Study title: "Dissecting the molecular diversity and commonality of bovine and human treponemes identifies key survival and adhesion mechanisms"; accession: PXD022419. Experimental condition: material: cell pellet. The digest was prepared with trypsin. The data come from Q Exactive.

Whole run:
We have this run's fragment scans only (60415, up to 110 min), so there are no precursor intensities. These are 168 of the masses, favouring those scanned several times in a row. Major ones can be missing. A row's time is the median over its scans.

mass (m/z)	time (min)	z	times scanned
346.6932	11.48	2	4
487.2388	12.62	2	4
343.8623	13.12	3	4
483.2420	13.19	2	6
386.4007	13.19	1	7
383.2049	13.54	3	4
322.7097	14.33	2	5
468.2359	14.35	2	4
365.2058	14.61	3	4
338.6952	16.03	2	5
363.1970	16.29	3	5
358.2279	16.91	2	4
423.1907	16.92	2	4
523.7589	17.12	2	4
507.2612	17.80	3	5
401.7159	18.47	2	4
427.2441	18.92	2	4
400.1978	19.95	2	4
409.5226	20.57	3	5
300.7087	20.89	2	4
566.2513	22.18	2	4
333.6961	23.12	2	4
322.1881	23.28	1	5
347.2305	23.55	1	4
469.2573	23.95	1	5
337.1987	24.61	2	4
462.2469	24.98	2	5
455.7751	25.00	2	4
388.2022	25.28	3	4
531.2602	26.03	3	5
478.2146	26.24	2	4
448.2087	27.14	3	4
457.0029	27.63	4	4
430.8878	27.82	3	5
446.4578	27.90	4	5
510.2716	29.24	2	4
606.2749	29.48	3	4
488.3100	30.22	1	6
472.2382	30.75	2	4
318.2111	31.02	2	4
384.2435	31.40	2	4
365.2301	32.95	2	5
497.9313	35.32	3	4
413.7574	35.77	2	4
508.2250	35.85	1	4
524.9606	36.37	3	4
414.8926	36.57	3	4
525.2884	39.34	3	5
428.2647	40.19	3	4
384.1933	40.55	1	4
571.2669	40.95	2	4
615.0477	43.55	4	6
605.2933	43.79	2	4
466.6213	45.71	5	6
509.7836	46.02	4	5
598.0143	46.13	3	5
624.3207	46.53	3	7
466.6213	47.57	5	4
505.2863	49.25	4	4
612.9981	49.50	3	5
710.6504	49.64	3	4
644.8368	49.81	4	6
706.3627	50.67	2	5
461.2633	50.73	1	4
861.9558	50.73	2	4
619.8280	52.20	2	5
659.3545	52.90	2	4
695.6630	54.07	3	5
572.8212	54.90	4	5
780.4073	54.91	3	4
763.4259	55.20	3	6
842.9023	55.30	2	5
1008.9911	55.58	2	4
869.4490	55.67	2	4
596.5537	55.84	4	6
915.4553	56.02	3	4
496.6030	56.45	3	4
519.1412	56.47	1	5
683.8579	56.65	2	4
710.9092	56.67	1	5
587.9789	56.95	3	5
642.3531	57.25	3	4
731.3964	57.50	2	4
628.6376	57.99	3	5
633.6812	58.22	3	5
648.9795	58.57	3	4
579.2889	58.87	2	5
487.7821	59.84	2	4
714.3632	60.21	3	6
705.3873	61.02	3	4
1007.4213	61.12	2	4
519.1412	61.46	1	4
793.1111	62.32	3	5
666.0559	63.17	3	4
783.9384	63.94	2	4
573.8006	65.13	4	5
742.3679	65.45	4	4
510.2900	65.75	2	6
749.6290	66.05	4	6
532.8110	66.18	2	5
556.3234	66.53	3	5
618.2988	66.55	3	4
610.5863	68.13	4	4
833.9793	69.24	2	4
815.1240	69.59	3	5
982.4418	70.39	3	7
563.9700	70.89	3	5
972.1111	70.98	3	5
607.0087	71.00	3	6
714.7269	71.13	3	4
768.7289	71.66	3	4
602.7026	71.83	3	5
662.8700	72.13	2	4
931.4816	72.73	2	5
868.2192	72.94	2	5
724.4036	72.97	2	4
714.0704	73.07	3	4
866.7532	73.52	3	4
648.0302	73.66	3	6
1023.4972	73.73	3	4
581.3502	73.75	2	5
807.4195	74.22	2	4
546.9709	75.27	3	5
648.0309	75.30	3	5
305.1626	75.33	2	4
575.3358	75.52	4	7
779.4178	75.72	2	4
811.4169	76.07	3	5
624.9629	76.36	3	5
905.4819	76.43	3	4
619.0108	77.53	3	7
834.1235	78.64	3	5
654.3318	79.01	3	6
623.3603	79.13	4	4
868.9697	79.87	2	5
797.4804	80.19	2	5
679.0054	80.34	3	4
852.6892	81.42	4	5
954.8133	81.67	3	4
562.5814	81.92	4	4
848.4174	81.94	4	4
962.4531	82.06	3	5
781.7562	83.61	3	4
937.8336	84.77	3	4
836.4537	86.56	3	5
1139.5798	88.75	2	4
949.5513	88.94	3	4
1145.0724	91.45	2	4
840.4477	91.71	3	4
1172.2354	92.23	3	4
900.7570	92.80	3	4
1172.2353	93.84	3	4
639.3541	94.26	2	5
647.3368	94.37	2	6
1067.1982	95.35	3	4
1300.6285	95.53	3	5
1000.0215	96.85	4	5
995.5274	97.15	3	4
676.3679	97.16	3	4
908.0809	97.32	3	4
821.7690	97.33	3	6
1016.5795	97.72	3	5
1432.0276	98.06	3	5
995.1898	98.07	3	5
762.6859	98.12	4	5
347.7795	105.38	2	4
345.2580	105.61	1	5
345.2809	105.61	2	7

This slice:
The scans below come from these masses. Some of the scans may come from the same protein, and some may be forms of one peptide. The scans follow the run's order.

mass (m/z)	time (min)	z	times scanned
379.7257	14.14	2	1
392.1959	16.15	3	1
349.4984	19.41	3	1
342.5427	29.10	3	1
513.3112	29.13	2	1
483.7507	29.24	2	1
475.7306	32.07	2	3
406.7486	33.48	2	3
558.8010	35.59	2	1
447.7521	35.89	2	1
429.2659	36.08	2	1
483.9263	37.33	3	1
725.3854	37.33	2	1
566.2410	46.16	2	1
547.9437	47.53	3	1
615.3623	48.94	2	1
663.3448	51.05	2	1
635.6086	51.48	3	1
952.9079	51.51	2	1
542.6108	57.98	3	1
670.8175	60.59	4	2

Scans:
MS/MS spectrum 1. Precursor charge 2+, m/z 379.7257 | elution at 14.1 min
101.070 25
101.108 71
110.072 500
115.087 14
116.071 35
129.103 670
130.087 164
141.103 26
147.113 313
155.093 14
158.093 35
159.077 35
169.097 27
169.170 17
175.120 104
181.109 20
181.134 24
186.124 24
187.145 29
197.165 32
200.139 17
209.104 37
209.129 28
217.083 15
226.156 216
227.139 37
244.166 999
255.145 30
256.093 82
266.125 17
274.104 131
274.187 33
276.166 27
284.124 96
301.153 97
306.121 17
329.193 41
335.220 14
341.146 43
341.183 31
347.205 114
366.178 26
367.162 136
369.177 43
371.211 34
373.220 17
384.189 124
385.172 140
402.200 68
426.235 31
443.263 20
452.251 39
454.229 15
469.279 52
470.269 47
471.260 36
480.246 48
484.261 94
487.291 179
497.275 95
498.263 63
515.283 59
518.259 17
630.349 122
What each peak is: 147.113 -> y1+ +K, 244.166 -> y2+ +P, 630.349 -> y6+, 186.124 -> b2+ +KG, 301.153 -> b3+ +D, 402.200 -> b4+ +T, 515.283 -> b5+ +I, 129.103 -> y1-H2O+, 130.087 -> y1-NH3+, 226.156 -> y2-H2O+, 227.139 -> y2-NH3+, 169.097 -> b2-NH3+, 284.124 -> b3-NH3+, 384.189 -> b4-H2O+, 385.172 -> b4-NH3+, 497.275 -> b5-H2O+, 498.263 -> b5-NH3+, 101.108 -> a1+, 487.291 -> a5+, 371.211 -> precursor-NH3++, 217.083 -> internal DT, 256.093 -> internal GDT-H2O, 274.104 -> internal GDT
Shortlist:
- KGDTIPK	confident, 99%
Protein: Cupin domain-containing protein (TPHV1_30074, A0A0B7GU35, Treponema phagedenis)

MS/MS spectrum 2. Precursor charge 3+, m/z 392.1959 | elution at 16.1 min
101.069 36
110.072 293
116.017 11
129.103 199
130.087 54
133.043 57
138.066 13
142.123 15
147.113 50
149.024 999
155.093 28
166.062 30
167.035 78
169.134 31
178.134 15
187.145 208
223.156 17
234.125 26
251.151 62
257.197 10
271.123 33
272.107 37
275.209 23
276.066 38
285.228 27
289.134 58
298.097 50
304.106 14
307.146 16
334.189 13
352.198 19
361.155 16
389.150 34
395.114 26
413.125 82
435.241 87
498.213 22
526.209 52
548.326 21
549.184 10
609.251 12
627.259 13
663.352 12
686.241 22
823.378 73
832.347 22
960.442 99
What each peak is: 147.113 -> y1+ +K, 275.209 -> y2+ +K, 435.241 -> y3+ +C[+57.0215], 548.326 -> y4+ +I, 663.352 -> y5+ +D, 823.378 -> y6+ +C[+57.0215], 960.442 -> y7+ +H, 352.198 -> b3+ +TLH, 627.259 -> b5+ +C[+57.0215]D, 129.103 -> y1-H2O+, 130.087 -> y1-NH3+, 257.197 -> y2-H2O+, 334.189 -> b3-H2O+, 609.251 -> b5-H2O+, 187.145 -> a2+, 389.150 -> internal C[+57.0215]DI, 413.125 -> internal HC[+57.0215]D, 526.209 -> internal LHC[+57.0215]D, 549.184 -> internal C[+57.0215]DIC[+57.0215], 110.072 -> Imm-H, 133.043 -> Imm-C(cam)
Shortlist:
- TLHC[+57.0215]DIC[+57.0215]KK	confident, 99%
Protein: Uncharacterized protein (FUT82_16430, A0A0B7GTY8, Treponema phagedenis)

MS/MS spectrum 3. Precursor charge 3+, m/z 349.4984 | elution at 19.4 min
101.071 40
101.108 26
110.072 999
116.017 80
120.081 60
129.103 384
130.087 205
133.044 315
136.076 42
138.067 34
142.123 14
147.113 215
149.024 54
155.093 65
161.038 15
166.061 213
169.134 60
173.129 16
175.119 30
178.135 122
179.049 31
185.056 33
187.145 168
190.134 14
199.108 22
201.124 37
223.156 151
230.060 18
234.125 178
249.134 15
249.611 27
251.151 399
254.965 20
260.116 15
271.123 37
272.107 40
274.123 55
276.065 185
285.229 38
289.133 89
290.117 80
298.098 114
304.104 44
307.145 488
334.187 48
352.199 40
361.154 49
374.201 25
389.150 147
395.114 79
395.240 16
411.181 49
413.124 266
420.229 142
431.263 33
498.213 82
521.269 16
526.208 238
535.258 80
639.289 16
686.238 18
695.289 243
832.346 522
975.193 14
Against scan 2, this peptide measures about 128.09 Da lighter. The peaks in common include scan 2's b3+ and y1+. Shifted by that mass: scan 2's y3+ to 307.145 (y2+ here), y4+ to 420.229 (y3+ here), y5+ to 535.258 (y4+ here), y6+ to 695.289 (y5+ here), y7+ to 832.346 (y6+ here).
What each peak is: 147.113 -> y1+ +K, 307.145 -> y2+ +C[+57.0215], 420.229 -> y3+ +I, 535.258 -> y4+ +D, 695.289 -> y5+ +C[+57.0215], 832.346 -> y6+ +H, 352.199 -> b3+ +TLH, 129.103 -> y1-H2O+, 130.087 -> y1-NH3+, 289.133 -> y2-H2O+, 290.117 -> y2-NH3+, 334.187 -> b3-H2O+, 187.145 -> a2+, 223.156 -> internal LH-CO, 251.151 -> internal LH, 274.123 -> internal IC[+57.0215], 276.065 -> internal C[+57.0215]D, 298.098 -> internal HC[+57.0215], 389.150 -> internal C[+57.0215]DI, 411.181 -> internal LHC[+57.0215], 413.124 -> internal HC[+57.0215]D, 526.208 -> internal LHC[+57.0215]D, 101.108 -> Imm-K, 110.072 -> Imm-H, 133.044 -> Imm-C(cam)
Shortlist:
- TLHC[+57.0215]DIC[+57.0215]K	confident, 99%
Protein: Uncharacterized protein (FUT82_16430, A0A0B7GTY8, Treponema phagedenis)

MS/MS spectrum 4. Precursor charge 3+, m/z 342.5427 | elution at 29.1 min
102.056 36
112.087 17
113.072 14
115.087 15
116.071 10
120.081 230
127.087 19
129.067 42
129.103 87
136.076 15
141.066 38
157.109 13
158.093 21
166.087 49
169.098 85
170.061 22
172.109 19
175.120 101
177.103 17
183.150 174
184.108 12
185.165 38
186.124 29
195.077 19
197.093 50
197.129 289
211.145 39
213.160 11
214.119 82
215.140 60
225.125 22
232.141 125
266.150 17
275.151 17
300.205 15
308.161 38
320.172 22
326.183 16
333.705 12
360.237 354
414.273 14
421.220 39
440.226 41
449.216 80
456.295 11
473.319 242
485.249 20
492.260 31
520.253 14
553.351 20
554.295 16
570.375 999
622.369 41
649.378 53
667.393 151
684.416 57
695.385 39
What each peak is: 175.120 -> y1+ +R, 232.141 -> y2+ +G, 360.237 -> y3+ +K, 473.319 -> y4+ +I, 570.375 -> y5+ +P, 684.416 -> y6+ +N, 157.109 -> y1-H2O+, 158.093 -> y1-NH3+, 172.109 -> y3-NH3++, 456.295 -> y4-NH3+, 553.351 -> y5-NH3+, 667.393 -> y6-NH3+, 225.125 -> b2-H2O+, 102.056 -> a1+, 215.140 -> a2+, 183.150 -> internal PI-CO, 185.165 -> internal LV-CO, 186.124 -> internal KG, 211.145 -> internal PI, 213.160 -> internal LV, 214.119 -> internal VN, 112.087 -> Imm-R-NH3
Shortlist:
- ELVNPIKGR	confident, 99%
Protein: Uncharacterized protein (FUT82_16430, A0A0B7GTY8, Treponema phagedenis)

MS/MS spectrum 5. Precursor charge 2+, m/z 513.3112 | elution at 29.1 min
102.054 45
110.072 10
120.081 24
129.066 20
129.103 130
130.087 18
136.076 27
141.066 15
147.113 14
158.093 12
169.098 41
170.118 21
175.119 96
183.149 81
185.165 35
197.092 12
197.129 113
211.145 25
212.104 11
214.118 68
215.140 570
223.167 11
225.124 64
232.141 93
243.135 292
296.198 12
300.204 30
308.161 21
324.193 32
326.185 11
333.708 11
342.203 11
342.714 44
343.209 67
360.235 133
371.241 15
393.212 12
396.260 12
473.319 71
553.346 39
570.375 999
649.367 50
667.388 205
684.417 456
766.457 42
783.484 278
The same neutral mass as scan 4, in a different charge state and at about the same time. Recurring here: scan 4's y1+, y2+, y3+, y4+, y5+ and y6+.
What each peak is: 175.119 -> y1+ +R, 232.141 -> y2+ +G, 360.235 -> y3+ +K, 473.319 -> y4+ +I, 570.375 -> y5+ +P, 684.417 -> y6+ +N, 342.714 -> y6++, 783.484 -> y7+ +V, 243.135 -> b2+ +EL, 342.203 -> b3+ +V, 158.093 -> y1-NH3+, 343.209 -> y3-NH3+, 553.346 -> y5-NH3+, 667.388 -> y6-NH3+, 766.457 -> y7-NH3+, 225.124 -> b2-H2O+, 324.193 -> b3-H2O+, 102.054 -> a1+, 215.140 -> a2+, 183.149 -> internal PI-CO, 211.145 -> internal PI, 212.104 -> internal NP, 214.118 -> internal VN, 396.260 -> internal PIKG
Shortlist:
- ELVNPIKGR	confident, 99%
Protein: Uncharacterized protein (FUT82_16430, A0A0B7GTY8, Treponema phagedenis)

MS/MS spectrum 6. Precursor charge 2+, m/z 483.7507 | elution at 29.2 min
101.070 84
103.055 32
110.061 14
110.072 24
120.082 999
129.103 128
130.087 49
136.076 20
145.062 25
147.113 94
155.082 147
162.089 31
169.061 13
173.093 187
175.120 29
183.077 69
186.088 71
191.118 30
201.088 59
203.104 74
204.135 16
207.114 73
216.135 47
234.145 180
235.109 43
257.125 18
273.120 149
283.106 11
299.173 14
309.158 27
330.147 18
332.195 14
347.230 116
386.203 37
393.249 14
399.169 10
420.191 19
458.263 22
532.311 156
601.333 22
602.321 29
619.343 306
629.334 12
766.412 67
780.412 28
What each peak is: 147.113 -> y1+ +K, 234.145 -> y2+ +S, 347.230 -> y3+ +L, 532.311 -> y5+ +GQ, 619.343 -> y6+ +S, 766.412 -> y7+ +F, 201.088 -> b2+ +EA, 129.103 -> y1-H2O+, 130.087 -> y1-NH3+, 216.135 -> y2-H2O+, 458.263 -> y4-NH3+, 601.333 -> y6-H2O+, 602.321 -> y6-NH3+, 183.077 -> b2-H2O+, 330.147 -> b3-H2O+, 173.093 -> a2+, 145.062 -> internal SG, 186.088 -> internal GQ, 207.114 -> internal FS-CO, 235.109 -> internal FS, 273.120 -> internal SGQ, 299.173 -> internal GQL, 386.203 -> internal SGQL, 420.191 -> internal FSGQ, 120.082 -> Imm-F
Shortlist:
- EAFSGQLSK	confident, 99%
Protein: Galactoside ABC transporter permease (mglC, A0A0B7GQ93, Treponema phagedenis)

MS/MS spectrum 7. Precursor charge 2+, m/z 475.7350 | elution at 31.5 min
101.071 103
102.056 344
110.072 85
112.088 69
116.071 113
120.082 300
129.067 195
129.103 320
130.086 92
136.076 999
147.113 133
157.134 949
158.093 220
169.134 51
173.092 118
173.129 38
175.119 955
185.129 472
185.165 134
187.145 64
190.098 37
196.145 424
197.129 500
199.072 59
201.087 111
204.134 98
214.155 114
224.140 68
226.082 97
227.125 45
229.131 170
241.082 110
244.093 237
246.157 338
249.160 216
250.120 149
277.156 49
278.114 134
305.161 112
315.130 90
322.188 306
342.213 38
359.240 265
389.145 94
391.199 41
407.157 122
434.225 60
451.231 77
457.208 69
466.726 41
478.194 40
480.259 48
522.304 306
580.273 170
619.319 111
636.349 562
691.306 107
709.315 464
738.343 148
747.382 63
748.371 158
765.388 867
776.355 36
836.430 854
What each peak is: 175.119 -> y1+ +R, 322.188 -> y2+ +F, 451.231 -> y3+ +E, 580.273 -> y4+ +E, 709.315 -> y5+ +E, 776.355 -> b6+, 158.093 -> y1-NH3+, 305.161 -> y2-NH3+, 691.306 -> y5-H2O+, 224.140 -> b2-H2O+, 101.071 -> a1+, 214.155 -> a2+, 466.726 -> precursor-H2O++, 102.056 -> Imm-E, 112.088 -> Imm-R-NH3, 120.082 -> Imm-F
Shortlist:
- QIEEEFR	confident, 99%
Protein: Galactoside ABC transporter permease (mglC, A0A0B7GQ93, Treponema phagedenis)
Probable second peptide in the scan: LAENYIAR (2+, m/z 475.26): 185.129 -> b2+, 246.157 -> y2+, 359.240 -> y3+, 522.304 -> y4+, 636.349 -> y5+, 765.388 -> y6+, 836.430 -> y7+

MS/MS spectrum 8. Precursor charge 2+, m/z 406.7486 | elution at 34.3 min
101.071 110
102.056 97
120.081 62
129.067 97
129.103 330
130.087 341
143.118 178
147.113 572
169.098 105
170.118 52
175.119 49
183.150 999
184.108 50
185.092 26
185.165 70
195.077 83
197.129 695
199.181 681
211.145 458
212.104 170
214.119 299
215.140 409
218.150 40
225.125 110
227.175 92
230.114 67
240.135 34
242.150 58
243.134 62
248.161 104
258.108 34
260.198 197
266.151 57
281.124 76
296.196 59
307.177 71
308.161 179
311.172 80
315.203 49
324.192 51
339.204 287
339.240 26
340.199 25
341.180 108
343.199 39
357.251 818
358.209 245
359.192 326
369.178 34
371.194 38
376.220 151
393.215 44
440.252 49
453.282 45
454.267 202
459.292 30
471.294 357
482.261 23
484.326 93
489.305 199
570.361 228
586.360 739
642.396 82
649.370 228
Relative to scan 4, this peptide measures about 213.12 Da lighter. Shifted by that mass: that scan's y3+ to 147.113 (y1+ here), y4+ to 260.198 (y2+ here), y5+ to 357.251 (y3+ here), y6+ to 471.294 (y4+ here).
What each peak is: 147.113 -> y1+ +K, 260.198 -> y2+ +I, 357.251 -> y3+ +P, 471.294 -> y4+ +N, 570.361 -> y5+ +V, 243.134 -> b2+ +EL, 129.103 -> y1-H2O+, 130.087 -> y1-NH3+, 339.240 -> y3-H2O+, 453.282 -> y4-H2O+, 454.267 -> y4-NH3+, 225.125 -> b2-H2O+, 324.192 -> b3-H2O+, 102.056 -> a1+, 215.140 -> a2+, 311.172 -> internal VNP
Shortlist:
- ELVNPIK	confident, 98%
Protein: Uncharacterized protein (FUT82_16430, A0A0B7GTY8, Treponema phagedenis)

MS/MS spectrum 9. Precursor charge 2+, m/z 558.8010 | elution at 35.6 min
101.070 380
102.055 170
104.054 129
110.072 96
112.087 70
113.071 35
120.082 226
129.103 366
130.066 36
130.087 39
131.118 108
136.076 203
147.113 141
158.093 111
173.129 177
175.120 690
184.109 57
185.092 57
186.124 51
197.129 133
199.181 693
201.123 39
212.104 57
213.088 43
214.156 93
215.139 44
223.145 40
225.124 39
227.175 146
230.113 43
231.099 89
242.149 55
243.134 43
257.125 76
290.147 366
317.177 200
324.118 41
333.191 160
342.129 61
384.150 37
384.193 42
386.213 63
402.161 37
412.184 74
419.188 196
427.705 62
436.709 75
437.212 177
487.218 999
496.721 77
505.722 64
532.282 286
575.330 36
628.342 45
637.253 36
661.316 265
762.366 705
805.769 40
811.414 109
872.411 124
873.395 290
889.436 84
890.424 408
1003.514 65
What each peak is: 175.120 -> y1+ +R, 290.147 -> y2+ +D, 419.188 -> y3+ +E, 532.282 -> y4+ +I, 661.316 -> y5+ +E, 762.366 -> y6+ +T, 890.424 -> y7+ +Q, 1003.514 -> y8+ +L, 227.175 -> b2+ +LL, 158.093 -> y1-NH3+, 402.161 -> y3-NH3+, 872.411 -> y7-H2O+, 873.395 -> y7-NH3+, 436.709 -> y7-H2O++, 199.181 -> a2+, 212.104 -> internal QT-H2O, 213.088 -> internal TE-H2O, 214.156 -> internal LQ-CO, 215.139 -> internal EI-CO, 225.124 -> internal EI-H2O, 230.113 -> internal QT, 231.099 -> internal TE, 242.149 -> internal LQ, 243.134 -> internal EI, 101.070 -> Imm-Q, 102.055 -> Imm-E, 112.087 -> Imm-R-NH3
Shortlist:
- LLQTEIEDR	confident, 99%
Protein: ATP-dependent Clp protease ATP-binding subunit (FUT82_04255, A0AAE6M6B5, Treponema phagedenis)

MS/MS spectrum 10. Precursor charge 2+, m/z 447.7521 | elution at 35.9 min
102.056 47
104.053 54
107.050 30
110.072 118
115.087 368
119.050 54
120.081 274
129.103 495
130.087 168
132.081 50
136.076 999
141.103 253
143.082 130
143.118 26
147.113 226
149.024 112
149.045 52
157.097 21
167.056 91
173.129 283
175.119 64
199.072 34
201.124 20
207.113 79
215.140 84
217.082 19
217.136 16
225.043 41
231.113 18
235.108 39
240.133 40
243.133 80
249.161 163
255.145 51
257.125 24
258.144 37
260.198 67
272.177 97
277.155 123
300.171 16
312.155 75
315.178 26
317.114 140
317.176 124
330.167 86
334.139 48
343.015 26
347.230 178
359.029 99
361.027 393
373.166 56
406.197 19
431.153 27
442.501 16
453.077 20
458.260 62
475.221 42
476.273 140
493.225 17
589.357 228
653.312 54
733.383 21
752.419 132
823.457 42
What each peak is: 147.113 -> y1+ +K, 260.198 -> y2+ +I, 347.230 -> y3+ +S, 476.273 -> y4+ +E, 589.357 -> y5+ +L, 752.419 -> y6+ +Y, 823.457 -> y7+ +A, 143.082 -> b2+ +AA, 129.103 -> y1-H2O+, 130.087 -> y1-NH3+, 458.260 -> y4-H2O+, 115.087 -> a2+, 312.155 -> internal LES-H2O, 330.167 -> internal LES, 406.197 -> internal YLE, 102.056 -> Imm-E, 136.076 -> Imm-Y
Shortlist:
- AAYLESIK	confident, 99%
Protein: Galactoside ABC transporter permease (mglC, A0A0B7GQ93, Treponema phagedenis)

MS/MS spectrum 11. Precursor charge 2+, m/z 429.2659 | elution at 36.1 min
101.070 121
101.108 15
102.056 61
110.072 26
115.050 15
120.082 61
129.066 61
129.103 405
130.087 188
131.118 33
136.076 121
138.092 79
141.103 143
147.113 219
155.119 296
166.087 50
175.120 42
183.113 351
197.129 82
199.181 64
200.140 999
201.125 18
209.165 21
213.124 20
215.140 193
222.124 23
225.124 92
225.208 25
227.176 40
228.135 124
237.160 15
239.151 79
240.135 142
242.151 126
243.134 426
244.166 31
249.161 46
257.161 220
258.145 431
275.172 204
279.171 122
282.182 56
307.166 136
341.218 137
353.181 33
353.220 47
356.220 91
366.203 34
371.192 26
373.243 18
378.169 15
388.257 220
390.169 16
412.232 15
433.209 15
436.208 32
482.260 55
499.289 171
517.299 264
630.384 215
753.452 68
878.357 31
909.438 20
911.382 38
What each peak is: 147.113 -> y1+ +K, 275.172 -> y2+ +Q, 388.257 -> y3+ +L, 129.066 -> b2+ +GA, 242.151 -> b3+ +I, 129.103 -> y1-H2O+, 130.087 -> y1-NH3+, 257.161 -> y2-H2O+, 258.145 -> y2-NH3+, 101.070 -> a2+, 341.218 -> internal IIN, 101.108 -> Imm-K
Shortlist:
- GAIINLQK as its M+1 isotope	doubtful, 30%

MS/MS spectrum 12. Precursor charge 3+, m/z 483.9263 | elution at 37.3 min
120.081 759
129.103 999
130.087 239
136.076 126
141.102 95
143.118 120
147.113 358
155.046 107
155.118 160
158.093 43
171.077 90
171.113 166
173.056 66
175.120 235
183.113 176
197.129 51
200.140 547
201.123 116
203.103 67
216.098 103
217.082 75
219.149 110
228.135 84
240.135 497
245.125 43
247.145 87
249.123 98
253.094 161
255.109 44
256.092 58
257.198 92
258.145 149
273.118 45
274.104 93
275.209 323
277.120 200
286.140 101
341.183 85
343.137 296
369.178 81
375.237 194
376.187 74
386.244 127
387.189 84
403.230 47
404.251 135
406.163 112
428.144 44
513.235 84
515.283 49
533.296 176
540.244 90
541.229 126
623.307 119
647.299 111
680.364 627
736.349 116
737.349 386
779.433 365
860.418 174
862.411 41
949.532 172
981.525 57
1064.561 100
What each peak is: 147.113 -> y1+ +K, 275.209 -> y2+ +K, 404.251 -> y3+ +E, 533.296 -> y4+ +E, 680.364 -> y5+ +F, 779.433 -> y6+ +V, 949.532 -> y8+ +GL, 1064.561 -> y9+ +D, 171.113 -> b2+ +IG, 129.103 -> y1-H2O+, 130.087 -> y1-NH3+, 257.198 -> y2-H2O+, 386.244 -> y3-H2O+, 515.283 -> y4-H2O+, 258.145 -> y4-H2O++, 369.178 -> b4-NH3+, 540.244 -> b6-H2O+, 541.229 -> b6-NH3+, 143.118 -> a2+, 255.109 -> internal GNT-H2O, 256.092 -> internal TDG-H2O, 273.118 -> internal GNT, 274.104 -> internal TDG, 286.140 -> internal DGL, 376.187 -> internal VFE, 387.189 -> internal EEK, 406.163 -> internal FEE, 120.081 -> Imm-F
Shortlist:
- IGNTDGLVFEEKK	confident, 99%
Protein: Cupin domain-containing protein (TPHV1_30074, A0A0B7GU35, Treponema phagedenis)

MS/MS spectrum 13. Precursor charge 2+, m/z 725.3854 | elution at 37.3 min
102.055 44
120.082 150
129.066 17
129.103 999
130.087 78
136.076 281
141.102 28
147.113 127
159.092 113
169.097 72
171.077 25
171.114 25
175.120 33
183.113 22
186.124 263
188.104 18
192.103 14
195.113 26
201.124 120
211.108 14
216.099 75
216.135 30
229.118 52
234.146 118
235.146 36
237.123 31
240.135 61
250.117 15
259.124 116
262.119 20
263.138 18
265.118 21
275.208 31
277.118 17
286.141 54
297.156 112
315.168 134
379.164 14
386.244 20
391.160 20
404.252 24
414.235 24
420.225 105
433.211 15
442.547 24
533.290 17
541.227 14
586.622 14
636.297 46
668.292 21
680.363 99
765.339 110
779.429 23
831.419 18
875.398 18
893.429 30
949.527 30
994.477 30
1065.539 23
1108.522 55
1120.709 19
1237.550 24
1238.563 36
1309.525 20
The same neutral mass as scan 12, at another charge and at about the same time. Recurring here: that scan's b2+, y1+, y2+, y3+, y4+, y5+, y6+ and y8+.
What each peak is: 147.113 -> y1+ +K, 275.208 -> y2+ +K, 404.252 -> y3+ +E, 533.290 -> y4+ +E, 680.363 -> y5+ +F, 779.429 -> y6+ +V, 949.527 -> y8+ +GL, 171.114 -> b2+ +IG, 129.103 -> y1-H2O+, 130.087 -> y1-NH3+, 386.244 -> y3-H2O+, 541.227 -> b6-NH3+, 102.055 -> Imm-E, 120.082 -> Imm-F
Shortlist:
- IGNTDGLVFEEKK	fairly confident, 90%
Protein: Cupin domain-containing protein (TPHV1_30074, A0A0B7GU35, Treponema phagedenis)
Probable second peptide in the scan: GKEVYTNFENTKETDWSK (3+, m/z 726.01): 186.124 -> b2+, 234.146 -> y2+, 315.168 -> b3+, 414.235 -> b4+, 420.225 -> y3+, 636.297 -> y5+, 765.339 -> y6+, 1108.522 -> y9+

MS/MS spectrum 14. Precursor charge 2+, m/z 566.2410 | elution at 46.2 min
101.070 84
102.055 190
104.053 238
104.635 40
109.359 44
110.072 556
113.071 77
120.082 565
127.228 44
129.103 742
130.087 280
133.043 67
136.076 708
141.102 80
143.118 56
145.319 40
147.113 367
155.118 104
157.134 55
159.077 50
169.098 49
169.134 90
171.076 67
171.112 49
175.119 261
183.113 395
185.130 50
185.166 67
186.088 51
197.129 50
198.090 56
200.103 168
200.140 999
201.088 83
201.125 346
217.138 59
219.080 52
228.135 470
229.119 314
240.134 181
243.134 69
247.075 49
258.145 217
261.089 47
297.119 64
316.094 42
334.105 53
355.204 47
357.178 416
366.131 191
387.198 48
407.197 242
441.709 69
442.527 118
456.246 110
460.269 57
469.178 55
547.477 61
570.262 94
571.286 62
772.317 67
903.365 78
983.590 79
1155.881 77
What each peak is: 147.113 -> y1+ +K, 407.197 -> y3+ +ME, 570.262 -> y4+ +Y, 772.317 -> y6+ +SD, 903.365 -> y7+ +M, 229.119 -> b2+ +ID, 129.103 -> y1-H2O+, 130.087 -> y1-NH3+, 258.145 -> y2-H2O+, 201.125 -> a2+, 366.131 -> internal SDY, 102.055 -> Imm-E, 104.053 -> Imm-M, 136.076 -> Imm-Y
Shortlist:
- IDMSDYMEK	leaning, 80%
Protein: ATP-dependent Clp protease ATP-binding subunit (FUT82_04255, A0AAE6M6B5, Treponema phagedenis), if the peptide is right

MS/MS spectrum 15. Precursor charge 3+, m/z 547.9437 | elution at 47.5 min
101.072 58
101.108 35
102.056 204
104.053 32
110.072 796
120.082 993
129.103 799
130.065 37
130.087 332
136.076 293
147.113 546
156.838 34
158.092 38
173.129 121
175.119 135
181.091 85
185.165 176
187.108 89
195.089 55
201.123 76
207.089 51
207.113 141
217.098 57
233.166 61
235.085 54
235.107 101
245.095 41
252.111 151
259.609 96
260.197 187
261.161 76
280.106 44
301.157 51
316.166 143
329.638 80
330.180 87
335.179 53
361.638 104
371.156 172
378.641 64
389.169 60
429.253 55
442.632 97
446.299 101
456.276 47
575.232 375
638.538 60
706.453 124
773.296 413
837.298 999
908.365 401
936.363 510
What each peak is: 147.113 -> y1+ +K, 260.197 -> y2+ +I, 446.299 -> y4+ +SV, 706.453 -> y6+ +IF, 252.111 -> b2+ +HN, 389.169 -> b3+ +H, 195.089 -> b3++, 259.609 -> b4++ +E, 575.232 -> b5+ +G, 361.638 -> b6++ +M[+15.9949], 837.298 -> b7+ +D, 936.363 -> b8+ +V, 129.103 -> y1-H2O+, 130.087 -> y1-NH3+, 235.085 -> b2-NH3+, 371.156 -> b3-H2O+, 773.296 -> b7-CH4SO+, 908.365 -> a8+, 187.108 -> internal SV, 207.113 -> internal FS-CO, 217.098 -> internal FS-H2O, 233.166 -> internal IF-CO, 235.107 -> internal FS, 261.161 -> internal IF, 101.108 -> Imm-K, 102.056 -> Imm-E, 104.053 -> Imm-M, 110.072 -> Imm-H, 120.082 -> Imm-F
Shortlist:
- HNHEGM[+15.9949]DVIFSVIK	confident, 99%
Protein: Cupin domain-containing protein (TPHV1_30074, A0A0B7GU35, Treponema phagedenis)

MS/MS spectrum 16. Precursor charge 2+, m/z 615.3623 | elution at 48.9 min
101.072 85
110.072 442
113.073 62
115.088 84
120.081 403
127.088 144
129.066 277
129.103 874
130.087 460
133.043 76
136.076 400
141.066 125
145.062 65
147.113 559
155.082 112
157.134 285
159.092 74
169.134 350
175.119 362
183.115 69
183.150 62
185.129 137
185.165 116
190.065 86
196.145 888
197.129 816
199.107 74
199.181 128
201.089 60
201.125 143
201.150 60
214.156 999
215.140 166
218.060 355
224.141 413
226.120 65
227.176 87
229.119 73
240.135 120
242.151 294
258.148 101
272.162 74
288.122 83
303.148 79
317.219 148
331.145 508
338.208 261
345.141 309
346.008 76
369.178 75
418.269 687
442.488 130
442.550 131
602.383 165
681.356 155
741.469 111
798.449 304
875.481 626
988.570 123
What each peak is: 147.113 -> y1+ +K, 317.219 -> y3+ +GI, 418.269 -> y4+ +T, 602.383 -> y6+ +AI, 875.481 -> y9+ +GSE, 988.570 -> y10+ +L, 242.151 -> b2+ +QL, 129.103 -> y1-H2O+, 130.087 -> y1-NH3+, 224.141 -> b2-H2O+, 338.208 -> b3-NH3+, 681.356 -> b7-H2O+, 101.072 -> a1+, 214.156 -> a2+, 240.135 -> internal LGS-H2O, 258.148 -> internal LGS, 272.162 -> internal ITG, 288.122 -> internal SEA, 345.141 -> internal GSEA
Shortlist:
- QLLGSEAITGIK	confident, 99%
Protein: Threonine/serine exporter family protein (FUT82_14035, A0A0B7GXK3, Treponema phagedenis)

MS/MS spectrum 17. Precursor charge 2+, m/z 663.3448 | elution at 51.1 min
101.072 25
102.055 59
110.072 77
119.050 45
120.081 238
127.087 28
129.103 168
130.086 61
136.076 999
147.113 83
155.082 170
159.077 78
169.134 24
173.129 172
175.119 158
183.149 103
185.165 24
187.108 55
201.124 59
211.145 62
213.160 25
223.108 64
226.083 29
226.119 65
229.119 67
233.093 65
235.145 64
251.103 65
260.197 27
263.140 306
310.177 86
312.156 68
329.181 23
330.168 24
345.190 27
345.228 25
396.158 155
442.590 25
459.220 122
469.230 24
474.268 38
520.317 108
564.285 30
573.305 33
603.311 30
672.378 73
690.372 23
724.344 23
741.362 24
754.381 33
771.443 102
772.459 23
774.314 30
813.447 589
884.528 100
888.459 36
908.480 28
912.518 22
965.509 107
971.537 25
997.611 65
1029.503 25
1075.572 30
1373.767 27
What each peak is: 175.119 -> y1+ +R, 345.228 -> y3+ +AV, 474.268 -> y4+ +E, 603.311 -> y5+ +E, 813.447 -> y7+ +PL, 912.518 -> y8+ +V, 1075.572 -> y9+ +Y, 251.103 -> b2+ +YS, 233.093 -> b2-H2O+, 396.158 -> b3-H2O+, 223.108 -> a2+, 183.149 -> internal PL-CO, 211.145 -> internal PL, 235.145 -> internal YV-CO, 263.140 -> internal YV, 469.230 -> internal PLEE, 102.055 -> Imm-E, 136.076 -> Imm-Y
Shortlist:
- YSYVPLEEAVR	confident, 99%
Protein: Anaerobic ribonucleoside-triphosphate reductase activating protein (FUT82_10430, A0A0B7GZ09, Treponema phagedenis)
Probable second peptide in the scan: TGAVLLVVGNQVR (2+, m/z 663.40): 159.077 -> b2+, 329.181 -> b4+, 672.378 -> y6+, 884.528 -> y8+, 997.611 -> y9+

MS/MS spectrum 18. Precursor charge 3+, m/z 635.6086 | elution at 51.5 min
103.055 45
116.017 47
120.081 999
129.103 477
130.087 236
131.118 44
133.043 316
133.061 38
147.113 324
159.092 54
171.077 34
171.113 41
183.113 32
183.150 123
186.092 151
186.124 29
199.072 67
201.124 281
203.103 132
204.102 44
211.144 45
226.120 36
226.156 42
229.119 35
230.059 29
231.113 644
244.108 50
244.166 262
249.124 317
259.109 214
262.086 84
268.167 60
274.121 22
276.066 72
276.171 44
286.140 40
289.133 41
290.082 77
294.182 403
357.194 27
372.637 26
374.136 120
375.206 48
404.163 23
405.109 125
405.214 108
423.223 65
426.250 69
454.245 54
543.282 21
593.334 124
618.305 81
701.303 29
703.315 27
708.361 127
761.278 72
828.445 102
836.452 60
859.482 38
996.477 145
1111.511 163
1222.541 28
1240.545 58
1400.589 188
What each peak is: 147.113 -> y1+ +K, 294.182 -> y2+ +F, 423.223 -> y3+ +E, 593.334 -> y5+ +GI, 708.361 -> y6+ +D, 836.452 -> y7+ +K, 996.477 -> y8+ +C[+57.0215], 1111.511 -> y9+ +D, 1240.545 -> y10+ +E, 1400.589 -> y11+ +C[+57.0215], 129.103 -> y1-H2O+, 130.087 -> y1-NH3+, 276.171 -> y2-H2O+, 405.214 -> y3-H2O+, 1222.541 -> y10-H2O+, 259.109 -> b2-H2O+, 374.136 -> b3-H2O+, 249.124 -> a2+, 171.113 -> internal GI, 201.124 -> internal DL-CO, 229.119 -> internal DL, 262.086 -> internal C[+57.0215]E-CO, 274.121 -> internal LC[+57.0215], 276.066 -> internal DC[+57.0215], 286.140 -> internal DGI, 289.133 -> internal C[+57.0215]K, 290.082 -> internal C[+57.0215]E, 404.163 -> internal DC[+57.0215]K, 405.109 -> internal C[+57.0215]ED, 120.081 -> Imm-F, 133.043 -> Imm-C(cam)
Shortlist:
- EFDLC[+57.0215]EDC[+57.0215]KDGIEFK	confident, 99%
Protein: Uncharacterized protein (FUT82_16430, A0A0B7GTY8, Treponema phagedenis)

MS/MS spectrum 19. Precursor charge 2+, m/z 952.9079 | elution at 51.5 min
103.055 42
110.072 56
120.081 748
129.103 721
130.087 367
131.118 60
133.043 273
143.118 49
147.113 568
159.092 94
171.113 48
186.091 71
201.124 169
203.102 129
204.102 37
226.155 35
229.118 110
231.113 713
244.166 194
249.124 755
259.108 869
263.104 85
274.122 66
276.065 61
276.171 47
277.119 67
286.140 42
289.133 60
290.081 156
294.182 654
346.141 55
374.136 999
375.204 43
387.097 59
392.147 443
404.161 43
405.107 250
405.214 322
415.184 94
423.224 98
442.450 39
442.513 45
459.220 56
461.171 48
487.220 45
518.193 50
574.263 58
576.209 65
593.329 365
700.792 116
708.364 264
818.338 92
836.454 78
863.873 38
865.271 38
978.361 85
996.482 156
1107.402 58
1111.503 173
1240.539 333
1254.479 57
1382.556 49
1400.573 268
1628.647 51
The same neutral mass as scan 18, in a different charge state and at about the same time. Shared peaks include scan 18's y3+, y5+, y6+, y7+, y8+, y9+, y10+ and y11+.
What each peak is: 147.113 -> y1+ +K, 294.182 -> y2+ +F, 423.224 -> y3+ +E, 593.329 -> y5+ +GI, 708.364 -> y6+ +D, 836.454 -> y7+ +K, 996.482 -> y8+ +C[+57.0215], 1111.503 -> y9+ +D, 1240.539 -> y10+ +E, 1400.573 -> y11+ +C[+57.0215], 700.792 -> y11++, 277.119 -> b2+ +EF, 392.147 -> b3+ +D, 129.103 -> y1-H2O+, 130.087 -> y1-NH3+, 276.171 -> y2-H2O+, 405.214 -> y3-H2O+, 1382.556 -> y11-H2O+, 259.108 -> b2-H2O+, 374.136 -> b3-H2O+, 487.220 -> b4-H2O+, 249.124 -> a2+, 143.118 -> internal GI-CO, 171.113 -> internal GI, 201.124 -> internal DL-CO, 229.118 -> internal DL, 263.104 -> internal FD, 274.122 -> internal LC[+57.0215], 276.065 -> internal DC[+57.0215], 286.140 -> internal DGI, 289.133 -> internal C[+57.0215]K, 290.081 -> internal C[+57.0215]E, 387.097 -> internal C[+57.0215]ED-H2O, 404.161 -> internal DC[+57.0215]K, 405.107 -> internal C[+57.0215]ED, 415.184 -> internal DGIE, 518.193 -> internal DLC[+57.0215]E, 120.081 -> Imm-F, 133.043 -> Imm-C(cam)
Shortlist:
- EFDLC[+57.0215]EDC[+57.0215]KDGIEFK	confident, 99%
Protein: Uncharacterized protein (FUT82_16430, A0A0B7GTY8, Treponema phagedenis)

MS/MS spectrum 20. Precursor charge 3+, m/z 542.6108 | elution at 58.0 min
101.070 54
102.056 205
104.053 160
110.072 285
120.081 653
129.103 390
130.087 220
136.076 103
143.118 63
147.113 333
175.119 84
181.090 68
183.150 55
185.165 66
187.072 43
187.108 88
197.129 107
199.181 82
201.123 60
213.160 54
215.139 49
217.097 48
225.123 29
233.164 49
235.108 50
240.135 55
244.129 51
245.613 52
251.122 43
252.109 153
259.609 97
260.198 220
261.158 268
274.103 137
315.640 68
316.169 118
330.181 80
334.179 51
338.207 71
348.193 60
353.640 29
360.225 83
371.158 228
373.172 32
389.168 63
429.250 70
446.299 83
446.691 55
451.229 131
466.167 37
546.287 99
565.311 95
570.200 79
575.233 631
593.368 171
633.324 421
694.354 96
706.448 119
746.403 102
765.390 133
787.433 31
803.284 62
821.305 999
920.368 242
Against scan 15, this peptide measures about 16.00 Da lighter. The peaks in common include scan 15's b2+, b3+, b4++, b5+, y1+, y2+, y4+ and y6+. Moved by the same mass, divided by the ion's charge: that scan's b6++ to 353.640, b7+ to 821.305, b8+ to 920.368.
What each peak is: 147.113 -> y1+ +K, 260.198 -> y2+ +I, 446.299 -> y4+ +SV, 593.368 -> y5+ +F, 706.448 -> y6+ +I, 252.109 -> b2+ +HN, 389.168 -> b3+ +H, 259.609 -> b4++ +E, 575.233 -> b5+ +G, 353.640 -> b6++ +M, 821.305 -> b7+ +D, 920.368 -> b8+ +V, 129.103 -> y1-H2O+, 130.087 -> y1-NH3+, 215.139 -> y4-NH3++, 371.158 -> b3-H2O+, 803.284 -> b7-H2O+, 185.165 -> internal VI-CO, 187.072 -> internal EG, 187.108 -> internal SV, 213.160 -> internal VI, 217.097 -> internal FS-H2O, 233.164 -> internal IF-CO, 235.108 -> internal FS, 261.158 -> internal IF, 316.169 -> internal FSV-H2O, 330.181 -> internal IFS-H2O, 334.179 -> internal FSV, 348.193 -> internal IFS, 102.056 -> Imm-E, 104.053 -> Imm-M, 110.072 -> Imm-H, 120.081 -> Imm-F
Shortlist:
- HNHEGMDVIFSVIK	confident, 99%
Protein: Cupin domain-containing protein (TPHV1_30074, A0A0B7GU35, Treponema phagedenis)

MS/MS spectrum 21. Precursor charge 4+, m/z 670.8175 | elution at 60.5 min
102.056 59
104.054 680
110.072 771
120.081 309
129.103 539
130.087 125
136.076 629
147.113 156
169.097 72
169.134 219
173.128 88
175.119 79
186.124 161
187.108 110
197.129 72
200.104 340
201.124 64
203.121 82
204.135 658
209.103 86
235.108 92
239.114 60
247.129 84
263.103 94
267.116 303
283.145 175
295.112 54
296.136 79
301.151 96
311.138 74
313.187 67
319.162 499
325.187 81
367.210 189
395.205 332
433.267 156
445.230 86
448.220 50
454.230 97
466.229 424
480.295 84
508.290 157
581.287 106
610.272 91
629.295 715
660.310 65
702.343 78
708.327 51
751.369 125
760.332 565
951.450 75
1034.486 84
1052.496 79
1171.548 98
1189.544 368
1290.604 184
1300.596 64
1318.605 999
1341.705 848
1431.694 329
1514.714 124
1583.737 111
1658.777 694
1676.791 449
What each peak is: 147.113 -> y1+ +K, 204.135 -> y2+ +G, 319.162 -> y3+ +D, 466.229 -> y4+ +F, 629.295 -> y5+ +Y, 760.332 -> y6+ +M, 187.108 -> b2+ +VS, 395.205 -> b4+ +AH, 508.290 -> b5+ +I, 751.369 -> b7+ +NE, 951.450 -> b9+ +AE, 1052.496 -> b10+ +T, 1318.605 -> b12+ +HE, 1431.694 -> b13+ +L, 1676.791 -> b16+ +TSG, 129.103 -> y1-H2O+, 130.087 -> y1-NH3+, 186.124 -> y2-H2O+, 301.151 -> y3-H2O+, 448.220 -> y4-H2O+, 169.097 -> b2-H2O+, 1034.486 -> b10-H2O+, 1171.548 -> b11-H2O+, 1300.596 -> b12-H2O+, 1514.714 -> b14-H2O+, 1658.777 -> b16-H2O+, 367.210 -> a4+, 480.295 -> a5+, 1290.604 -> a12+, 209.103 -> internal AH, 235.108 -> internal FD-CO, 239.114 -> internal TH, 263.103 -> internal FD, 267.116 -> internal MY-CO, 283.145 -> internal YF-CO, 295.112 -> internal MY, 296.136 -> internal SAH, 311.138 -> internal YF, 102.056 -> Imm-E, 104.054 -> Imm-M, 110.072 -> Imm-H, 120.081 -> Imm-F, 136.076 -> Imm-Y
Shortlist:
- VSAHINEAETHELTSGMLMYFDGK	confident, 99%
Protein: Cupin domain-containing protein (TPHV1_30074, A0A0B7GU35, Treponema phagedenis)

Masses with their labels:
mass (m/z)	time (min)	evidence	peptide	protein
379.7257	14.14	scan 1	KGDTIPK	Cupin domain-containing protein (A0A0B7GU35)
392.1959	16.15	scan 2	TLHC[+57.0215]DIC[+57.0215]KK	Uncharacterized protein (A0A0B7GTY8)
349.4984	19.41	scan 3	TLHC[+57.0215]DIC[+57.0215]K	Uncharacterized protein (A0A0B7GTY8)
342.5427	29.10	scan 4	ELVNPIKGR	Uncharacterized protein (A0A0B7GTY8)
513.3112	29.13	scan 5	ELVNPIKGR	Uncharacterized protein (A0A0B7GTY8)
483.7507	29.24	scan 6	EAFSGQLSK	mglC
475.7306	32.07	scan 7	QIEEEFR	mglC
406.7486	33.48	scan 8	ELVNPIK	Uncharacterized protein (A0A0B7GTY8)
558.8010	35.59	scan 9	LLQTEIEDR	ATP-dependent Clp protease ATP-binding subunit (A0AAE6M6B5)
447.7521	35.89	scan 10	AAYLESIK	mglC
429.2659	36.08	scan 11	GAIINLQK as its M+1 isotope (only a guess)	-
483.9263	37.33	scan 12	IGNTDGLVFEEKK	Cupin domain-containing protein (A0A0B7GU35)
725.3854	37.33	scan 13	IGNTDGLVFEEKK	Cupin domain-containing protein (A0A0B7GU35)
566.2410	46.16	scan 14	IDMSDYMEK (uncertain)	ATP-dependent Clp protease ATP-binding subunit (A0AAE6M6B5), if the peptide is right
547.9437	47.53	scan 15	HNHEGM[+15.9949]DVIFSVIK	Cupin domain-containing protein (A0A0B7GU35)
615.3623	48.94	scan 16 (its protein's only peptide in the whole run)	QLLGSEAITGIK	Threonine/serine exporter family protein (A0A0B7GXK3) (rests on one peptide)
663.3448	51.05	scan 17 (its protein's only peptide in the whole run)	YSYVPLEEAVR	Anaerobic ribonucleoside-triphosphate reductase activating protein (A0A0B7GZ09) (rests on one peptide)
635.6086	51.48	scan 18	EFDLC[+57.0215]EDC[+57.0215]KDGIEFK	Uncharacterized protein (A0A0B7GTY8)
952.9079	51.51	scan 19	EFDLC[+57.0215]EDC[+57.0215]KDGIEFK	Uncharacterized protein (A0A0B7GTY8)
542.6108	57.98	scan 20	HNHEGMDVIFSVIK	Cupin domain-containing protein (A0A0B7GU35)
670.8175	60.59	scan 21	VSAHINEAETHELTSGMLMYFDGK	Cupin domain-containing protein (A0A0B7GU35)

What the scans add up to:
- Scans 1, 12, 13, 15, 20 and 21: 4 peptides of Cupin domain-containing protein (TPHV1_30074, A0A0B7GU35, Treponema phagedenis). These scans cover residues 7-19, 29-49 and 52-75 of its 128 residues.
- Scans 2, 3, 4, 5, 8, 18 and 19: 5 peptides of Uncharacterized protein (FUT82_16430, A0A0B7GTY8, Treponema phagedenis). These scans cover residues 3-20 and 27-41 of its 74 residues.
- Scans 6, 7 and 10: 3 peptides of Galactoside ABC transporter permease (mglC, A0A0B7GQ93, Treponema phagedenis). These scans cover residues 133-147 and 155-163 of its 581 residues.